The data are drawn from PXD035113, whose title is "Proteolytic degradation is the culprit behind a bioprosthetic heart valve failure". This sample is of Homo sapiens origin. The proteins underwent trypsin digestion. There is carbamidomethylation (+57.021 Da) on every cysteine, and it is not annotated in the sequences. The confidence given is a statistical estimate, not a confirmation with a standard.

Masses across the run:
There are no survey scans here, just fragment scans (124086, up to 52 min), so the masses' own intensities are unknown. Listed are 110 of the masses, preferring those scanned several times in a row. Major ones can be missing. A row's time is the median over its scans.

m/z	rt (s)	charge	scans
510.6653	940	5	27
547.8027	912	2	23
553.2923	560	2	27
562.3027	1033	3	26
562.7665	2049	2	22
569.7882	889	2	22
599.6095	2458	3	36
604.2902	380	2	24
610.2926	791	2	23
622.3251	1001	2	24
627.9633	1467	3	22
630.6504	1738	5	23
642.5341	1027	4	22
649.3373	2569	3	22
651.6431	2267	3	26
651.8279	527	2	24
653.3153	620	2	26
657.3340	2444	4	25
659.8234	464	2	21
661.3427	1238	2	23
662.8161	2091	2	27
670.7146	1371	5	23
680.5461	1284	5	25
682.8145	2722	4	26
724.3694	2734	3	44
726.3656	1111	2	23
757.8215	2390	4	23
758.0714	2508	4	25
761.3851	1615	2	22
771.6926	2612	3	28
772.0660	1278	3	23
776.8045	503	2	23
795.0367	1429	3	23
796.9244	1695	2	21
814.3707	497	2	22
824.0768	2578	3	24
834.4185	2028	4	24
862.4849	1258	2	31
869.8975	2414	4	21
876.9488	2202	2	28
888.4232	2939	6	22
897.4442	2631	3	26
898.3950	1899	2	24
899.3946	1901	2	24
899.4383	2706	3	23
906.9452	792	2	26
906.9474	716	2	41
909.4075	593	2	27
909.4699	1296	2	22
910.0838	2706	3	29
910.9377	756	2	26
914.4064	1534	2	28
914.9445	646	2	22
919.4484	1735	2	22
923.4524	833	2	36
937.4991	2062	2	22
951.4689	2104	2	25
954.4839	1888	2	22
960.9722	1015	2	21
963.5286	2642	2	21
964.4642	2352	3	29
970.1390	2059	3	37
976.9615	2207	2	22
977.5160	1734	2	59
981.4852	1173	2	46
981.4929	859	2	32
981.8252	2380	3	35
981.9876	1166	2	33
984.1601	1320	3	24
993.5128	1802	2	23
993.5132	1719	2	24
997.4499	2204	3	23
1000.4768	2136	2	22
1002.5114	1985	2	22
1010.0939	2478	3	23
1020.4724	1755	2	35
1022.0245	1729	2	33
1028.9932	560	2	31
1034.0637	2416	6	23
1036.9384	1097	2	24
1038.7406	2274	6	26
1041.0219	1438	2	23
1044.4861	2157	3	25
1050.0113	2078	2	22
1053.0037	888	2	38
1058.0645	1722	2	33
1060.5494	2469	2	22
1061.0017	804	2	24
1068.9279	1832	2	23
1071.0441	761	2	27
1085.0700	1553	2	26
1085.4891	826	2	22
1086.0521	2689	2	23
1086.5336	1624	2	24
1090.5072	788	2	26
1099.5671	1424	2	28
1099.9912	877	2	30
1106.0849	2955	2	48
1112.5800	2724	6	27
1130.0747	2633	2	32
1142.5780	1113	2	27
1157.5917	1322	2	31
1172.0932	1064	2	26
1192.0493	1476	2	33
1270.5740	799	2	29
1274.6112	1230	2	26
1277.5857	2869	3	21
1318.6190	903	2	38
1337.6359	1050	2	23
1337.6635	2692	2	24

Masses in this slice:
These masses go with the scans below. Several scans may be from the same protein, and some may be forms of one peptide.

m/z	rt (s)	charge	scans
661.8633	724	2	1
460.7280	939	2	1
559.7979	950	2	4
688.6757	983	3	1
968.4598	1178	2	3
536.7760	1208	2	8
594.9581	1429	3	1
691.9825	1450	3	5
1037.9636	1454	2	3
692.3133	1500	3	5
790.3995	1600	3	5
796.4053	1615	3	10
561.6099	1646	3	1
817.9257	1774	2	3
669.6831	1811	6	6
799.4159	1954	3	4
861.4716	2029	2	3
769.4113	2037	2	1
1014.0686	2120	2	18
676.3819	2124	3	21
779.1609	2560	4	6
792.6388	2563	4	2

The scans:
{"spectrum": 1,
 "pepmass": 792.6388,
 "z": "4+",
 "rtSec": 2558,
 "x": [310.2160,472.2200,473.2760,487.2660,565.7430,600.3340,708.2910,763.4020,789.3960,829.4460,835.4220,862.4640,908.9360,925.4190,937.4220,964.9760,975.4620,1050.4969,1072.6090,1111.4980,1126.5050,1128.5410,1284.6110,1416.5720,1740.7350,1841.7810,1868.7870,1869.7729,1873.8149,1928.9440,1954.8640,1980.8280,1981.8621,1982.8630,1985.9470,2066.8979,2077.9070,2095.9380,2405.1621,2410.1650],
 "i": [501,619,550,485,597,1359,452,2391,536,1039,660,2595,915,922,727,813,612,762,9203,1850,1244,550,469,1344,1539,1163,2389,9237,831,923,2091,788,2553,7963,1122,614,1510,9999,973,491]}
Leading candidate: no confident match

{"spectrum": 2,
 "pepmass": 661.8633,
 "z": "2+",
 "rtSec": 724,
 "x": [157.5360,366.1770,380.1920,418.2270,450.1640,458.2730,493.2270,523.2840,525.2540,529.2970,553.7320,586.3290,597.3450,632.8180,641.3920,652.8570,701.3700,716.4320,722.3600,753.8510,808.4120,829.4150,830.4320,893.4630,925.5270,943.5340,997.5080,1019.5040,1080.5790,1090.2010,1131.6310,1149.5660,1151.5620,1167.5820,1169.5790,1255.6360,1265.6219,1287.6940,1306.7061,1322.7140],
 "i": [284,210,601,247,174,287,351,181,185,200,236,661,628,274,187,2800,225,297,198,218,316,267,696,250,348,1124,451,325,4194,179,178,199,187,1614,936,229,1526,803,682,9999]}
Leading candidate: ELHLDNNKLAR
Estimated confidence: 0.99
Interpreted peaks:
int HLD	366.18
b3	380.19
y10^2	597.35
parent-18^2	652.86
b6	722.36
y7	830.43
y8-18	925.53
y8	943.53
y9	1080.58
parent	1322.71

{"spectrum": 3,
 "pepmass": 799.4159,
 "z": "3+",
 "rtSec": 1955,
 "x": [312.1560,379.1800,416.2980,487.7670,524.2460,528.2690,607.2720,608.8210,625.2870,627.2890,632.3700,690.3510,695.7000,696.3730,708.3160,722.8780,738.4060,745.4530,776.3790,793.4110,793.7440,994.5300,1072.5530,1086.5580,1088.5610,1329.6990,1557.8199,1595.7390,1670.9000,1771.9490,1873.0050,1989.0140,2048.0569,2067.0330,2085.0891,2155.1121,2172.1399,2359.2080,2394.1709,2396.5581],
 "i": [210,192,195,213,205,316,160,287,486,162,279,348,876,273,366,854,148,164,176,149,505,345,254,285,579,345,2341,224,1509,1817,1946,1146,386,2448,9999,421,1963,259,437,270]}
Leading candidate: [Glu->pyro-Glu]-EISPDTTLLDLQNNDISELRK
Estimated confidence: 0.70
Interpreted peaks:
b3	312.16
y3	416.30
y8^2	487.77
int PDTTL	528.27
b6-18	607.27
y10^2	608.82
b6	625.29
y5	632.37
y18^3	695.70
b7-18	708.32
y12^2	722.88
y6	745.45
parent-18^3	793.41
parent-17^3	793.74
y17^2	994.53
y19^2	1086.56
y9	1088.56
y11	1329.70
y13	1557.82
y14	1670.90
y15	1771.95
y16	1873.01
y18-18	2067.03
y18	2085.09
y19-17	2155.11
y19	2172.14

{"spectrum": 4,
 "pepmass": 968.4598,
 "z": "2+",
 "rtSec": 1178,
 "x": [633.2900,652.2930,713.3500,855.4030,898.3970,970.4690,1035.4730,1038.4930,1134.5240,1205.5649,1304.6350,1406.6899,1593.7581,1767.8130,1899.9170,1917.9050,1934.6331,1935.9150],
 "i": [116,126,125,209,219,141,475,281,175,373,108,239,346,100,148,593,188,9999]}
Leading candidate: NLDSTTVAVHGEEIYCK
Estimated confidence: 0.90
Interpreted peaks:
b7-18	713.35
y7	898.40
y9	1134.52
y10	1205.56
y11	1304.64
y14	1593.76
parent	1935.92

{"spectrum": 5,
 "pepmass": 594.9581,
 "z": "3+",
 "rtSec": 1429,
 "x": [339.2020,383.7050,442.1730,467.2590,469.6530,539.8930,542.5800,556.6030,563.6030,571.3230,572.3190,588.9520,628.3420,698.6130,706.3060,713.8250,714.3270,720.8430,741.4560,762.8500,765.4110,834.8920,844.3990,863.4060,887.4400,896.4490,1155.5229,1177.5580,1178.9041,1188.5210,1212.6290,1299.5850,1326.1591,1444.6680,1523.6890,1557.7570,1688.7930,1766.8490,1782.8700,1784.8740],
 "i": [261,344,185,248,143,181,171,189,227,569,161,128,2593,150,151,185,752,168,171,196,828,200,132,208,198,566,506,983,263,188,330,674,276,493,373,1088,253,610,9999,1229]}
Leading candidate: PQLQQYEMHGPEGLR
Estimated confidence: 0.99
Interpreted peaks:
b3	339.20
b4	467.26
y5	571.32
parent-18^3	588.95
y6	628.34
y12-18^2	713.83
y12-17^2	714.33
y7	765.41
y14-17^2	834.89
b7	887.44
y8	896.45
b9	1155.52
y11-17	1299.59
y12	1444.67
y13	1557.76
parent	1782.87

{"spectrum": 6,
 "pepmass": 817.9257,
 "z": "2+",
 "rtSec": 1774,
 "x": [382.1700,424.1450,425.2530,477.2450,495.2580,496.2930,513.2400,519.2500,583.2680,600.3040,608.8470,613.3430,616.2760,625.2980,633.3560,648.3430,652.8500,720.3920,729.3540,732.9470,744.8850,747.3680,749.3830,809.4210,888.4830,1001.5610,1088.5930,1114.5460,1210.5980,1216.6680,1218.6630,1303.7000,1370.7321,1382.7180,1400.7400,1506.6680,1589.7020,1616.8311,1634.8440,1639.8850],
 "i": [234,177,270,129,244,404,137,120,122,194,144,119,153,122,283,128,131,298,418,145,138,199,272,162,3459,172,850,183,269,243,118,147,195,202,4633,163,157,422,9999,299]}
Leading candidate: FSPSQSLPASHAHLR
Estimated confidence: 0.99
Interpreted peaks:
y4	496.29
b6-18	616.28
y5	633.36
y6	720.39
b7-18	729.35
b7	747.37
parent-17^2	809.42
y8	888.48
y9	1001.56
y10	1088.59
b12	1210.60
y11	1216.67
y12	1303.70
y13-18	1382.72
y13	1400.74
parent	1634.84

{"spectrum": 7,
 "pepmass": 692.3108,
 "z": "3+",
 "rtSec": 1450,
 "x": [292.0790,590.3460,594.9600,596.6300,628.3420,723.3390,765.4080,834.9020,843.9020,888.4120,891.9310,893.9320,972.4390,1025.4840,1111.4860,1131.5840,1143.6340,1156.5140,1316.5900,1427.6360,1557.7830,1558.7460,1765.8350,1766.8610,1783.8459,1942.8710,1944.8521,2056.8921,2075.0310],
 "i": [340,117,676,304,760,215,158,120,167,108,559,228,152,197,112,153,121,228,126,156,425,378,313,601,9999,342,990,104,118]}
Leading candidate: MCPQLQ[Deamidated]QYEMHGPEGLR
Estimated confidence: 0.70
Alternative assignments: MCPQLQQ[Deamidated]YEMHGPEGLR (0.15); MCPQ[Deamidated]LQQYEMHGPEGLR (0.10)
The doubt is over which residue is modified.
Interpreted peaks for the leading candidate:
b2	292.08
y6	628.34
y12^2	723.34
y7	765.41
y14-18^2	834.90
y14^2	843.90
y16^2	972.44
y9	1025.48
y11	1316.59
y12-18	1427.64
y13	1558.75
y15-18	1765.84
y15	1783.85

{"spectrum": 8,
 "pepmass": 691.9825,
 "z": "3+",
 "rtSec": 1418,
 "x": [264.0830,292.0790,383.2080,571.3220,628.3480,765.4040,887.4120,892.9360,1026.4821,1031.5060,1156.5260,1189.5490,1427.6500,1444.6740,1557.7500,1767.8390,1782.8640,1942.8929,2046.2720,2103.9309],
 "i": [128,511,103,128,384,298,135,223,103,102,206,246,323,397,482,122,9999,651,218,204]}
Relative to scan 5, this peptide measures about 291.07 Da heavier. The peaks in common include that scan's y5, y6, y7, y12 and y13.
Leading candidate: MCPQLQQYEMHGPEGLR
Estimated confidence: 0.90
Interpreted peaks:
a2	264.08
b2	292.08
y7^2	383.21
y5	571.32
y6	628.35
y7	765.40
y12-17	1427.65
y12	1444.67
y13	1557.75
y15	1782.86
y16	1942.89

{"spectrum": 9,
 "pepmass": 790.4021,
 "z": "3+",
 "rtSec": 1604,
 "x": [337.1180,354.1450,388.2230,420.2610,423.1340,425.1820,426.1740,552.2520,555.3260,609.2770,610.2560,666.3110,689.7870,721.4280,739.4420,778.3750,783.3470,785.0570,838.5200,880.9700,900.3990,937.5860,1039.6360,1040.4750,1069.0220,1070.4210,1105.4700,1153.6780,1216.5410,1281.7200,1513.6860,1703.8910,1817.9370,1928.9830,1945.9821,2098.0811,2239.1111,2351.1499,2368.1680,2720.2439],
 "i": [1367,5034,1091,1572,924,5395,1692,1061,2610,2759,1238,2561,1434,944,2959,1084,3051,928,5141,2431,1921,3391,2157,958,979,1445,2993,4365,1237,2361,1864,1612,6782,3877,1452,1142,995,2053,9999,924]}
Leading candidate: unknown

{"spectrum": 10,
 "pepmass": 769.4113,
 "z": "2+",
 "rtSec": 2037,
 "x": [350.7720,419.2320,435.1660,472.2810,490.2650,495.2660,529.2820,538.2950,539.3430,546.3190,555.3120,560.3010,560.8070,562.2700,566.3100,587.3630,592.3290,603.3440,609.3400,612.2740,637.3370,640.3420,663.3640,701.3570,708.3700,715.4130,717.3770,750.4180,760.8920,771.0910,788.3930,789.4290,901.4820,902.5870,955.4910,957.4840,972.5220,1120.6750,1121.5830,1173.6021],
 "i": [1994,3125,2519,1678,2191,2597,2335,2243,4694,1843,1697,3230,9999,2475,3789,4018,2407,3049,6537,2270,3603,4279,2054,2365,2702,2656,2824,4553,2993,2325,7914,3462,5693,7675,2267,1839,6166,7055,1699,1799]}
Leading candidate: LAYAFALAGNQDKR
Estimated confidence: 0.85
Interpreted peaks:
b4	419.23
y4-17	529.28
y10^2	560.30
a6	609.34
b6	637.34
y6	717.38
b7	750.42
parent-17^2	760.89
y7	788.39
y8	901.48
y9-17	955.49
y9	972.52
y11-17	1173.60

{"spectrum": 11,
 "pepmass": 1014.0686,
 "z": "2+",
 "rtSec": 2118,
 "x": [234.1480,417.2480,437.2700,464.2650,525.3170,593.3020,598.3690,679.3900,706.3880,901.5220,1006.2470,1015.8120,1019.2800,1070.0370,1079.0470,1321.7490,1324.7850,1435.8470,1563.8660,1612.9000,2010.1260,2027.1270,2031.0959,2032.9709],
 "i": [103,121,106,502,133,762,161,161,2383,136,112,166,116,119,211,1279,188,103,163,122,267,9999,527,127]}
Leading candidate: NHLVEIPPNLPSSLVELR
Estimated confidence: 0.60
Interpreted peaks:
y3	417.25
b4	464.27
b5	593.30
b6	706.39
y12	1321.75
y14	1563.87
parent	2027.13

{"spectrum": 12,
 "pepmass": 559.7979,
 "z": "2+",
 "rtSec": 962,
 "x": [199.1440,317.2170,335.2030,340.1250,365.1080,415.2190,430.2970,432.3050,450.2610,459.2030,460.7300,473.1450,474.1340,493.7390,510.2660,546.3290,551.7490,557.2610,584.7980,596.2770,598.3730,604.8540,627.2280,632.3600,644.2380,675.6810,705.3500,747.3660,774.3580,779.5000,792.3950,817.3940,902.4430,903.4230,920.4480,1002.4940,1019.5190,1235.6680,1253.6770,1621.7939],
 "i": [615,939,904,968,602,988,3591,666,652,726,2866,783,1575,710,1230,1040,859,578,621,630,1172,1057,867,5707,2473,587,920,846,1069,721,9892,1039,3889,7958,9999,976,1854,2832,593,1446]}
Leading candidate: VVQCSDLGLK
Estimated confidence: 0.99
Interpreted peaks:
b2	199.14
y3	317.22
y4	430.30
y8^2	460.73
y9^2	510.27
y6	632.36
y7	792.40
y8-18	902.44
y8-17	903.42
y8	920.45
y9-17	1002.49
y9	1019.52

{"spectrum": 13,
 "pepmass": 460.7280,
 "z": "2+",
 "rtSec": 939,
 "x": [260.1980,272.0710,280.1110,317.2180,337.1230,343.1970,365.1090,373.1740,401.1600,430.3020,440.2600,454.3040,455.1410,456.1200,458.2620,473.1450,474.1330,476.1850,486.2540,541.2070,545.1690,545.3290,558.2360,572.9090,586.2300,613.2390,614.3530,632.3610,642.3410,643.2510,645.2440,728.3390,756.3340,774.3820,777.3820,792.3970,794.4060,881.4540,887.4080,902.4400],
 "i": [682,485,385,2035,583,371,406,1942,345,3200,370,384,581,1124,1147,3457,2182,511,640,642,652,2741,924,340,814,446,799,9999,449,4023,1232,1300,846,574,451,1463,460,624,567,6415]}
Relative to scan 12, the neutral mass is about 198.14 Da lighter. Recurring here: that scan's y3, y4, y6 and y7.
Leading candidate: QCSDLGLK
Estimated confidence: 0.99
Interpreted peaks:
y2	260.20
b2-17	272.07
y3	317.22
int SDLG	373.17
y4	430.30
b4-18	473.15
b4-17	474.13
y5	545.33
b5-18	586.23
y6-18	614.35
y6	632.36
b6-18	643.25
b7-18	756.33
y7-18	774.38
y7	792.40

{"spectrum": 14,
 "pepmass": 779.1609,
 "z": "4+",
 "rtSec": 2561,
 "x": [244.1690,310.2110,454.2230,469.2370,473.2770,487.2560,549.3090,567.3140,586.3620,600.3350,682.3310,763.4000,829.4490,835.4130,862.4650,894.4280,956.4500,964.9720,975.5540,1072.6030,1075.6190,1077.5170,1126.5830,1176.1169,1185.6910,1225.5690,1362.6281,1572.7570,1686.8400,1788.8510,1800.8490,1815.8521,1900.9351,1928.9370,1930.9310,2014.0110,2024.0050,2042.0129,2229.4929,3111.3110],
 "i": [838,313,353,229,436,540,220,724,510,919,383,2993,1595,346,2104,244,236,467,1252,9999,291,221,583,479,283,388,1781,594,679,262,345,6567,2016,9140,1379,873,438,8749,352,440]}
Leading candidate: FRVVSMDENFHPLNELIPLVYIQDPK
Estimated confidence: 0.99
Interpreted peaks:
y2	244.17
int PLV	310.21
y4-18	469.24
int PLVY	473.28
y4	487.26
int PLNEL	567.31
int PLVYI	586.36
y5	600.34
y6	763.40
b7	835.41
y7	862.47
b16-17^2	956.45
b16^2	964.97
y8	975.55
y9	1072.60
b19^2	1126.58
b20^2	1176.12
y10	1185.69
b10	1225.57
b11	1362.63
b13	1572.76
b15	1815.85
a16	1900.94
b16	1928.94
b17-18	2024.01
b17	2042.01

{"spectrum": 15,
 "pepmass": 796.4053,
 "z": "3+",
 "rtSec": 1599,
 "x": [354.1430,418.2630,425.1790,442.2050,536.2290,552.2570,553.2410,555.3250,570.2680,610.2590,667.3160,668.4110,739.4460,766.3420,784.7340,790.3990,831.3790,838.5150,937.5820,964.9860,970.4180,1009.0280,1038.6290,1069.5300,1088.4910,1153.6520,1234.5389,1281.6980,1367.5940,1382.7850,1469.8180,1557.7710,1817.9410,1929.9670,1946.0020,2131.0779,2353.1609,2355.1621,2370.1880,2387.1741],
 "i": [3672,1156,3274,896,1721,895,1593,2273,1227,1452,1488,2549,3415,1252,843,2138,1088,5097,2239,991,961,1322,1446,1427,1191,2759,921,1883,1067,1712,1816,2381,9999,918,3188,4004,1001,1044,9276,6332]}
Leading candidate: QQNAQGGFSSTQDTVVALHALSK
Estimated confidence: 0.99
Interpreted peaks:
b3-17	354.14
y4	418.26
b4-17	425.18
b4	442.21
b5-18	552.26
b5-17	553.24
y5	555.33
b5	570.27
b6-17	610.26
y6	668.41
y7	739.45
parent-18^3	790.40
b8	831.38
y8	838.52
y9	937.58
y19-17^2	964.99
y20^2	1009.03
y10	1038.63
b11-18	1088.49
y11	1153.65
b12	1234.54
y12	1281.70
y13	1382.79
y14	1469.82
y18	1817.94
y19	1946.00
y21	2131.08

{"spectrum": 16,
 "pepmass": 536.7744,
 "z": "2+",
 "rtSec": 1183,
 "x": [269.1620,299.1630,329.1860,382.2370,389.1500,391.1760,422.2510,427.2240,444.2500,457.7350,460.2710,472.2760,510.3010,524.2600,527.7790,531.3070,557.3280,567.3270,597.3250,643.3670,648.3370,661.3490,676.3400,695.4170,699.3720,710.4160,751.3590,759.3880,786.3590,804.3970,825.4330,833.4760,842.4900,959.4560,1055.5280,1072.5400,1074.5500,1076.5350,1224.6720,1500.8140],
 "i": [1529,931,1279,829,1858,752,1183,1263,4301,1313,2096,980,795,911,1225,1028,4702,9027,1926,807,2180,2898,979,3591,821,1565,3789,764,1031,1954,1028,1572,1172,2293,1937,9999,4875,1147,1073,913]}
Leading candidate: DDFKGLQHL
Estimated confidence: 0.99
Interpreted peaks:
y2	269.16
y4	510.30
parent-18^2	527.78
y5	567.33
a6	648.34
b6	676.34
y6	695.42
b7	804.40
y7	842.49
parent	1072.54

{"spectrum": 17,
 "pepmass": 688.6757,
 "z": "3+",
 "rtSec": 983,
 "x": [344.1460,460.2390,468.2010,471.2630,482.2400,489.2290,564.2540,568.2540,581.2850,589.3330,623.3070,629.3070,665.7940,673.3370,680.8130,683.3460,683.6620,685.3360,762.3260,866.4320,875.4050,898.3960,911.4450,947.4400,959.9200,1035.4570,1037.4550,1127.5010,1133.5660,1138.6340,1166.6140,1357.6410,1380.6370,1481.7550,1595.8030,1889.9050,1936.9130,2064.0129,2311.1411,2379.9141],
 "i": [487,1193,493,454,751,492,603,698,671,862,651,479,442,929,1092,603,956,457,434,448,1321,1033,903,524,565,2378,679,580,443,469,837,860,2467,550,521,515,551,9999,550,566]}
Leading candidate: KNLDSTTVAVHGEEIYCK
Estimated confidence: 0.60
Interpreted peaks:
b4	471.26
y7	898.40
y16^2	911.45
y8	1035.46
b11	1166.61
parent	2064.01
Likely co-fragmented peptide: TFTCTAAYPESK, 2+, precursor 688.31. Ions: y4 460.24, y5 623.31, y8 866.43, y10 1127.50

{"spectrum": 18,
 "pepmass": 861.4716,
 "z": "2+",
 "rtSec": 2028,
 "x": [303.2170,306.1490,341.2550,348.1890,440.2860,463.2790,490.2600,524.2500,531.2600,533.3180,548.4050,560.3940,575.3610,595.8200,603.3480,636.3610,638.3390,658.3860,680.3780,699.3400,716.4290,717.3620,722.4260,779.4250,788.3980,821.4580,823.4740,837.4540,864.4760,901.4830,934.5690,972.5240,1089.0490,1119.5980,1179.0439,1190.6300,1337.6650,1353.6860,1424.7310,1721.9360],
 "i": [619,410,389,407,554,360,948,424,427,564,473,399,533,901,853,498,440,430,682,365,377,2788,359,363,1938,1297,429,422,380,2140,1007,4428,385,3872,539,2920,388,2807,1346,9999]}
Against scan 10, the neutral mass is about 184.12 Da heavier. The peaks in common include scan 10's y6, y7, y8 and y9. Shifted by that mass: scan 10's b4 to 603.35 (b6 here), b6 to 821.46 (b8 here).
Leading candidate: ALLAYAFALAGNQDKR
Estimated confidence: 0.99
Interpreted peaks:
y2	303.22
y11^2	595.82
b6	603.35
y6-18	699.34
y6	717.36
y7	788.40
b8	821.46
y8	901.48
y9	972.52
y10	1119.60
y11	1190.63
y12	1353.69
y13	1424.73
parent	1721.94

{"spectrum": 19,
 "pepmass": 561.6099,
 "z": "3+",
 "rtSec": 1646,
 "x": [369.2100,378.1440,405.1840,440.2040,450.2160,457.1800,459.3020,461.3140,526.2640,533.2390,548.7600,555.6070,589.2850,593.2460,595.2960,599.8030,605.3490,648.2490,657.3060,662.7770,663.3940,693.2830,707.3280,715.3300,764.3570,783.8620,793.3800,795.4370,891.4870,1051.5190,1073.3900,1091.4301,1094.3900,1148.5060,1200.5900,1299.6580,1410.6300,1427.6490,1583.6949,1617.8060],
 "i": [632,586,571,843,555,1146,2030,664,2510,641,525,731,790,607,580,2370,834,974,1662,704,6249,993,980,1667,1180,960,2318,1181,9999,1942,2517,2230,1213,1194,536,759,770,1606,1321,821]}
Leading candidate: VGVNDFCPMGFGVKR
Estimated confidence: 0.99
Interpreted peaks:
y4	459.30
y9^2	526.26
parent-18^3	555.61
int PMGFGV	589.29
y10^2	599.80
y11^2	657.31
y6	663.39
y14-17^2	783.86
y8	891.49
y9	1051.52
y12-17	1410.63
y12	1427.65

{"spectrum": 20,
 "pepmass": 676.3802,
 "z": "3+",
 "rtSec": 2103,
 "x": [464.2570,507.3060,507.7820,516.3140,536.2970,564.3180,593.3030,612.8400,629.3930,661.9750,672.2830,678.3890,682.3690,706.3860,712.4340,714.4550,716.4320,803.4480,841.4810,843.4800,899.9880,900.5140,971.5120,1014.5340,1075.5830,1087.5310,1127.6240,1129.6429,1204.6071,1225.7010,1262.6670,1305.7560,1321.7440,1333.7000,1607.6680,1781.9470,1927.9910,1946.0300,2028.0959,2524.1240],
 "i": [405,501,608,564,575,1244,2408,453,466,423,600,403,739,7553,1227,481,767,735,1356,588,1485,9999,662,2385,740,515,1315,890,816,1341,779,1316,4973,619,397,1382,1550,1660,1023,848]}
Leading candidate: NHLVEIPPNLPSSLVELR
Estimated confidence: 0.99
Interpreted peaks:
b4	464.26
y9^2	507.31
b9^2	507.78
y4	516.31
b10^2	564.32
b5	593.30
b11^2	612.84
y5	629.39
a6	678.39
b6	706.39
y6	716.43
b7	803.45
y8	900.51
b9	1014.53
b10	1127.62
y12	1321.74

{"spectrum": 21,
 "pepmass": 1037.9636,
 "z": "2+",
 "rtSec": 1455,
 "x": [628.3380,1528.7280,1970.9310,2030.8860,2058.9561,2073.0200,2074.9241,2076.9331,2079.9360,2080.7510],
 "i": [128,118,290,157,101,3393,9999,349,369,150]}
Leading candidate: MCPQLQ[Deamidated]QYEMHGPEGLR
Estimated confidence: 0.20
Alternative assignments: MCPQLQQ[Deamidated]YEMHGPEGLR (0.15); MCPQ[Deamidated]LQQYEMHGPEGLR (0.15); MCPQLQQYEMHGPEGLR isolated at M+1 (0.05)
Interpreted peaks for the leading candidate:
y6	628.34
parent	2074.92

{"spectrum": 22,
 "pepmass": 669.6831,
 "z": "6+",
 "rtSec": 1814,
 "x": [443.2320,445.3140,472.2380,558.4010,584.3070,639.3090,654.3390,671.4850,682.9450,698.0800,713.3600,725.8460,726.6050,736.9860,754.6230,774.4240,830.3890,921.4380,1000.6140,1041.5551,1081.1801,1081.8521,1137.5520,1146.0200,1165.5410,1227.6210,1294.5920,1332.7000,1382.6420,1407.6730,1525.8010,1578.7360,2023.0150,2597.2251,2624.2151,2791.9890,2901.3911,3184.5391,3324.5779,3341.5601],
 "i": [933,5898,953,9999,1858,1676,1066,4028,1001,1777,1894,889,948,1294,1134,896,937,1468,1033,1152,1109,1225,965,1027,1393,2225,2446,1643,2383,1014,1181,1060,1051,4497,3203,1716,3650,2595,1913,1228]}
Leading candidate: SFVHLEPMSHELPCGHTQTVQAHYILNGGTLLGLKK
Estimated confidence: 0.90
Interpreted peaks:
y4	445.31
y5	558.40
y6	671.49
b6	713.36
y10	1000.61
b29^3	1081.18
a10	1137.55
b10	1165.54
b11	1294.59
b12	1407.67
b23	2624.22
b28	3184.54
b30-18	3324.58

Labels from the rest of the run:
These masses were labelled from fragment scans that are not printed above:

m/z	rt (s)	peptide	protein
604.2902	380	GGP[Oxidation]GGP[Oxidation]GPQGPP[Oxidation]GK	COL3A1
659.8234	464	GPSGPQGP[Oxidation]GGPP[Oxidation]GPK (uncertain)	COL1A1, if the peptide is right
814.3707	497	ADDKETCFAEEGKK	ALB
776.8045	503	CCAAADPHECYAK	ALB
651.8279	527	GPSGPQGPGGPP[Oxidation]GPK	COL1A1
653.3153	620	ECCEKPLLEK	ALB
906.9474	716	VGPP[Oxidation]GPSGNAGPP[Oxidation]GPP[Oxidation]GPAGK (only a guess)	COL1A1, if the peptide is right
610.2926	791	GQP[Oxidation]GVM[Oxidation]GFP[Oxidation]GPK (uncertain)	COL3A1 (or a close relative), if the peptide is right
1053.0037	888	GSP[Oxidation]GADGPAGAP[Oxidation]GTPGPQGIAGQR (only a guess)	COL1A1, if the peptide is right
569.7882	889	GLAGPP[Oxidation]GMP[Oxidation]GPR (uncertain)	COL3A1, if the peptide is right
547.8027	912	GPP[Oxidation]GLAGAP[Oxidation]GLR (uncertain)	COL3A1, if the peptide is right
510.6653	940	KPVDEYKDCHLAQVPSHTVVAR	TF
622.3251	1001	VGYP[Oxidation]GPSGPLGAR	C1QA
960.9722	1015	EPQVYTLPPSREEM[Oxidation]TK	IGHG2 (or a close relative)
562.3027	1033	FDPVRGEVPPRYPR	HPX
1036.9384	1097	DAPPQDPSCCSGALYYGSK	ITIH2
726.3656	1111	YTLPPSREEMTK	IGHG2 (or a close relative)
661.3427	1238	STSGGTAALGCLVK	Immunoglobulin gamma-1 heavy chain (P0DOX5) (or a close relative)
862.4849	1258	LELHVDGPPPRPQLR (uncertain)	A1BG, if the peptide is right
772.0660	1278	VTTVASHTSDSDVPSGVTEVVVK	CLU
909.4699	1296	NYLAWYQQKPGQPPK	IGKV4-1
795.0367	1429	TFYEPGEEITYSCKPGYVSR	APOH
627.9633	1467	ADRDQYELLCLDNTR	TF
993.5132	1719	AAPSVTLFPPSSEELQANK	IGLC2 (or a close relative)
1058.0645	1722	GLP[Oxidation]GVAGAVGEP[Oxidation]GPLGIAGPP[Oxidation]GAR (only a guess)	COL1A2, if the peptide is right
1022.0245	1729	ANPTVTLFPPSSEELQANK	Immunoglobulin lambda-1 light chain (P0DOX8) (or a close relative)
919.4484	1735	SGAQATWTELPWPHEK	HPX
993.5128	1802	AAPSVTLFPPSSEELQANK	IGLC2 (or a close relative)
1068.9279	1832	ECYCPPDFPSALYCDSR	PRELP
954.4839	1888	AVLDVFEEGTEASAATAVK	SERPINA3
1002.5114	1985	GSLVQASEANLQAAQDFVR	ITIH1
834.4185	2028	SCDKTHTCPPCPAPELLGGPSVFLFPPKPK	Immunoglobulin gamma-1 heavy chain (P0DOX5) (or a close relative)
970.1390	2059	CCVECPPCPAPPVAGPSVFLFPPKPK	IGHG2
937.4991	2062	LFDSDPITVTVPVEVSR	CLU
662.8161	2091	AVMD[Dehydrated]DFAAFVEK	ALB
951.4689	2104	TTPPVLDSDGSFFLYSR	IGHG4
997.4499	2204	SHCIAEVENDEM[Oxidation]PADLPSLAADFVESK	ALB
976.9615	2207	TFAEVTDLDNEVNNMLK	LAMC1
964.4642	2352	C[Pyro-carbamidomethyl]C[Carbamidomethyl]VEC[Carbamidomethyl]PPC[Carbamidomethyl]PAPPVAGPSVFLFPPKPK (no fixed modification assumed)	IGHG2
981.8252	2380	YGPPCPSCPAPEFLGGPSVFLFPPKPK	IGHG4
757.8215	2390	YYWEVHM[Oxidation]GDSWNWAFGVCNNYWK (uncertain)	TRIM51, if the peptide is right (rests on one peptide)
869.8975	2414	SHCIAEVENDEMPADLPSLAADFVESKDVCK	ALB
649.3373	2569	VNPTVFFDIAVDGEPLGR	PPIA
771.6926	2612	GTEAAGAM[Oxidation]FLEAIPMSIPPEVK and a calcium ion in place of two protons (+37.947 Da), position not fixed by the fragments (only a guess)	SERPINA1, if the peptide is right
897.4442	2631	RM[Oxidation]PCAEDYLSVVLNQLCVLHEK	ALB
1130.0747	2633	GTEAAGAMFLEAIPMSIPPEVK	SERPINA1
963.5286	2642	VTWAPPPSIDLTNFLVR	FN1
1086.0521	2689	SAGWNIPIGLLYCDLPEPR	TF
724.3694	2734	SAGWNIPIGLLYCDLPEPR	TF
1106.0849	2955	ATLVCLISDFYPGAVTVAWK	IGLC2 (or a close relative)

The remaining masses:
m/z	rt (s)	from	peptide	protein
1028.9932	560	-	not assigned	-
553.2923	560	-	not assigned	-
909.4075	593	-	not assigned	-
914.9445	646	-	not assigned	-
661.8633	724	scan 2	ELHLDNNKLAR	BGN
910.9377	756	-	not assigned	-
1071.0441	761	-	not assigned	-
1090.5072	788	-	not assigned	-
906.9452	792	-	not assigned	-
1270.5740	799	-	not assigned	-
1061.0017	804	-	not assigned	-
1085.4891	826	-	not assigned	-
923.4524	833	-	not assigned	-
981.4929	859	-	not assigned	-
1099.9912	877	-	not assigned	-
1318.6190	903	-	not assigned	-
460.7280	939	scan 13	QCSDLGLK	BGN
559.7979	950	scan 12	VVQCSDLGLK	BGN
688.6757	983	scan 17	KNLDSTTVAVHGEEIYCK (uncertain)	CSRP1, if the peptide is right
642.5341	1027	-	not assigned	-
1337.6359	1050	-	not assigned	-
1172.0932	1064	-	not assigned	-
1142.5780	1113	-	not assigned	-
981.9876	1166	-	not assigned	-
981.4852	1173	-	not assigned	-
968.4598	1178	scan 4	NLDSTTVAVHGEEIYCK	CSRP1
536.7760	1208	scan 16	DDFKGLQHL	BGN
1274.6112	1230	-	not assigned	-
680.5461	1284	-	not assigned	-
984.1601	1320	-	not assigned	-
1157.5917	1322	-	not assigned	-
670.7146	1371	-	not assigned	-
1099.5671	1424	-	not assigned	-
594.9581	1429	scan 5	PQLQQYEMHGPEGLR	A2M
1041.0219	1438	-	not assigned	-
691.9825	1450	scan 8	MCPQLQQYEMHGPEGLR	A2M
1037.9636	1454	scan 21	MCPQLQ[Deamidated]QYEMHGPEGLR (only a guess)	A2M, if the peptide is right
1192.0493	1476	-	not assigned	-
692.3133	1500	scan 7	MCPQLQ[Deamidated]QYEMHGPEGLR (site uncertain)	A2M
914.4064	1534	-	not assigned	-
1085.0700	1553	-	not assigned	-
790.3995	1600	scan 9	not assigned	-
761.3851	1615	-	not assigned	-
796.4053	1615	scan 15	QQNAQGGFSSTQDTVVALHALSK	A2M
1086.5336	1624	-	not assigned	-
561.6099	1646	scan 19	VGVNDFCPMGFGVKR	BGN
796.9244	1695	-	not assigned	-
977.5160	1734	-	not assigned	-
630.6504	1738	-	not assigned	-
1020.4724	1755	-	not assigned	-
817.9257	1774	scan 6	FSPSQSLPASHAHLR	A2M
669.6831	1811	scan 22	SFVHLEPMSHELPCGHTQTVQAHYILNGGTLLGLKK	A2M
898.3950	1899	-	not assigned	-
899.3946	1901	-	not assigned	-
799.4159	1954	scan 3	[Glu->pyro-Glu]-EISPDTTLLDLQNNDISELRK (uncertain)	BGN, if the peptide is right
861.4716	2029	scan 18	ALLAYAFALAGNQDKR	A2M
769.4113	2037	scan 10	LAYAFALAGNQDKR	A2M
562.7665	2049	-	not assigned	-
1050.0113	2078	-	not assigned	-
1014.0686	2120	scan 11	NHLVEIPPNLPSSLVELR (uncertain)	BGN, if the peptide is right
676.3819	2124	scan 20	NHLVEIPPNLPSSLVELR	BGN
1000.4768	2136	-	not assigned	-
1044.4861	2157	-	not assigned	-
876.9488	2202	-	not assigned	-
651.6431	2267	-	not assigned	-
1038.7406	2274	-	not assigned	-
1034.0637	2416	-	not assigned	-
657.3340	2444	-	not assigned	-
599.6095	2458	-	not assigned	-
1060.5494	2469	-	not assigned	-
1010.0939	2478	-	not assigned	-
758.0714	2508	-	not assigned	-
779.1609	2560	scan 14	FRVVSMDENFHPLNELIPLVYIQDPK	A2M
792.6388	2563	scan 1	not assigned	-
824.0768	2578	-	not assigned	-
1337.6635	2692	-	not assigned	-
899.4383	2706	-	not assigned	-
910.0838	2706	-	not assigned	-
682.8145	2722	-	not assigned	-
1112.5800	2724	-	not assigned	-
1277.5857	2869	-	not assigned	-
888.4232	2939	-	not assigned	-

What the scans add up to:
- Scans 2, 12, 13, 16, 19 and 20: 6 peptides of Biglycan (BGN, P21810). These scans cover residues 73-82, 108-116, 148-165, 281-291 and 315-329 of its 368 residues. Scans 3 and 11 may belong here too.
- Scans 5, 6, 7, 8, 10, 14, 15, 18 and 22: 8 peptides of Alpha-2-macroglobulin (A2M, P01023). These scans cover residues 146-171, 457-492, 572-586, 688-704, 1148-1163 and 1241-1263 of its 1474 residues. Scan 21 may belong here too.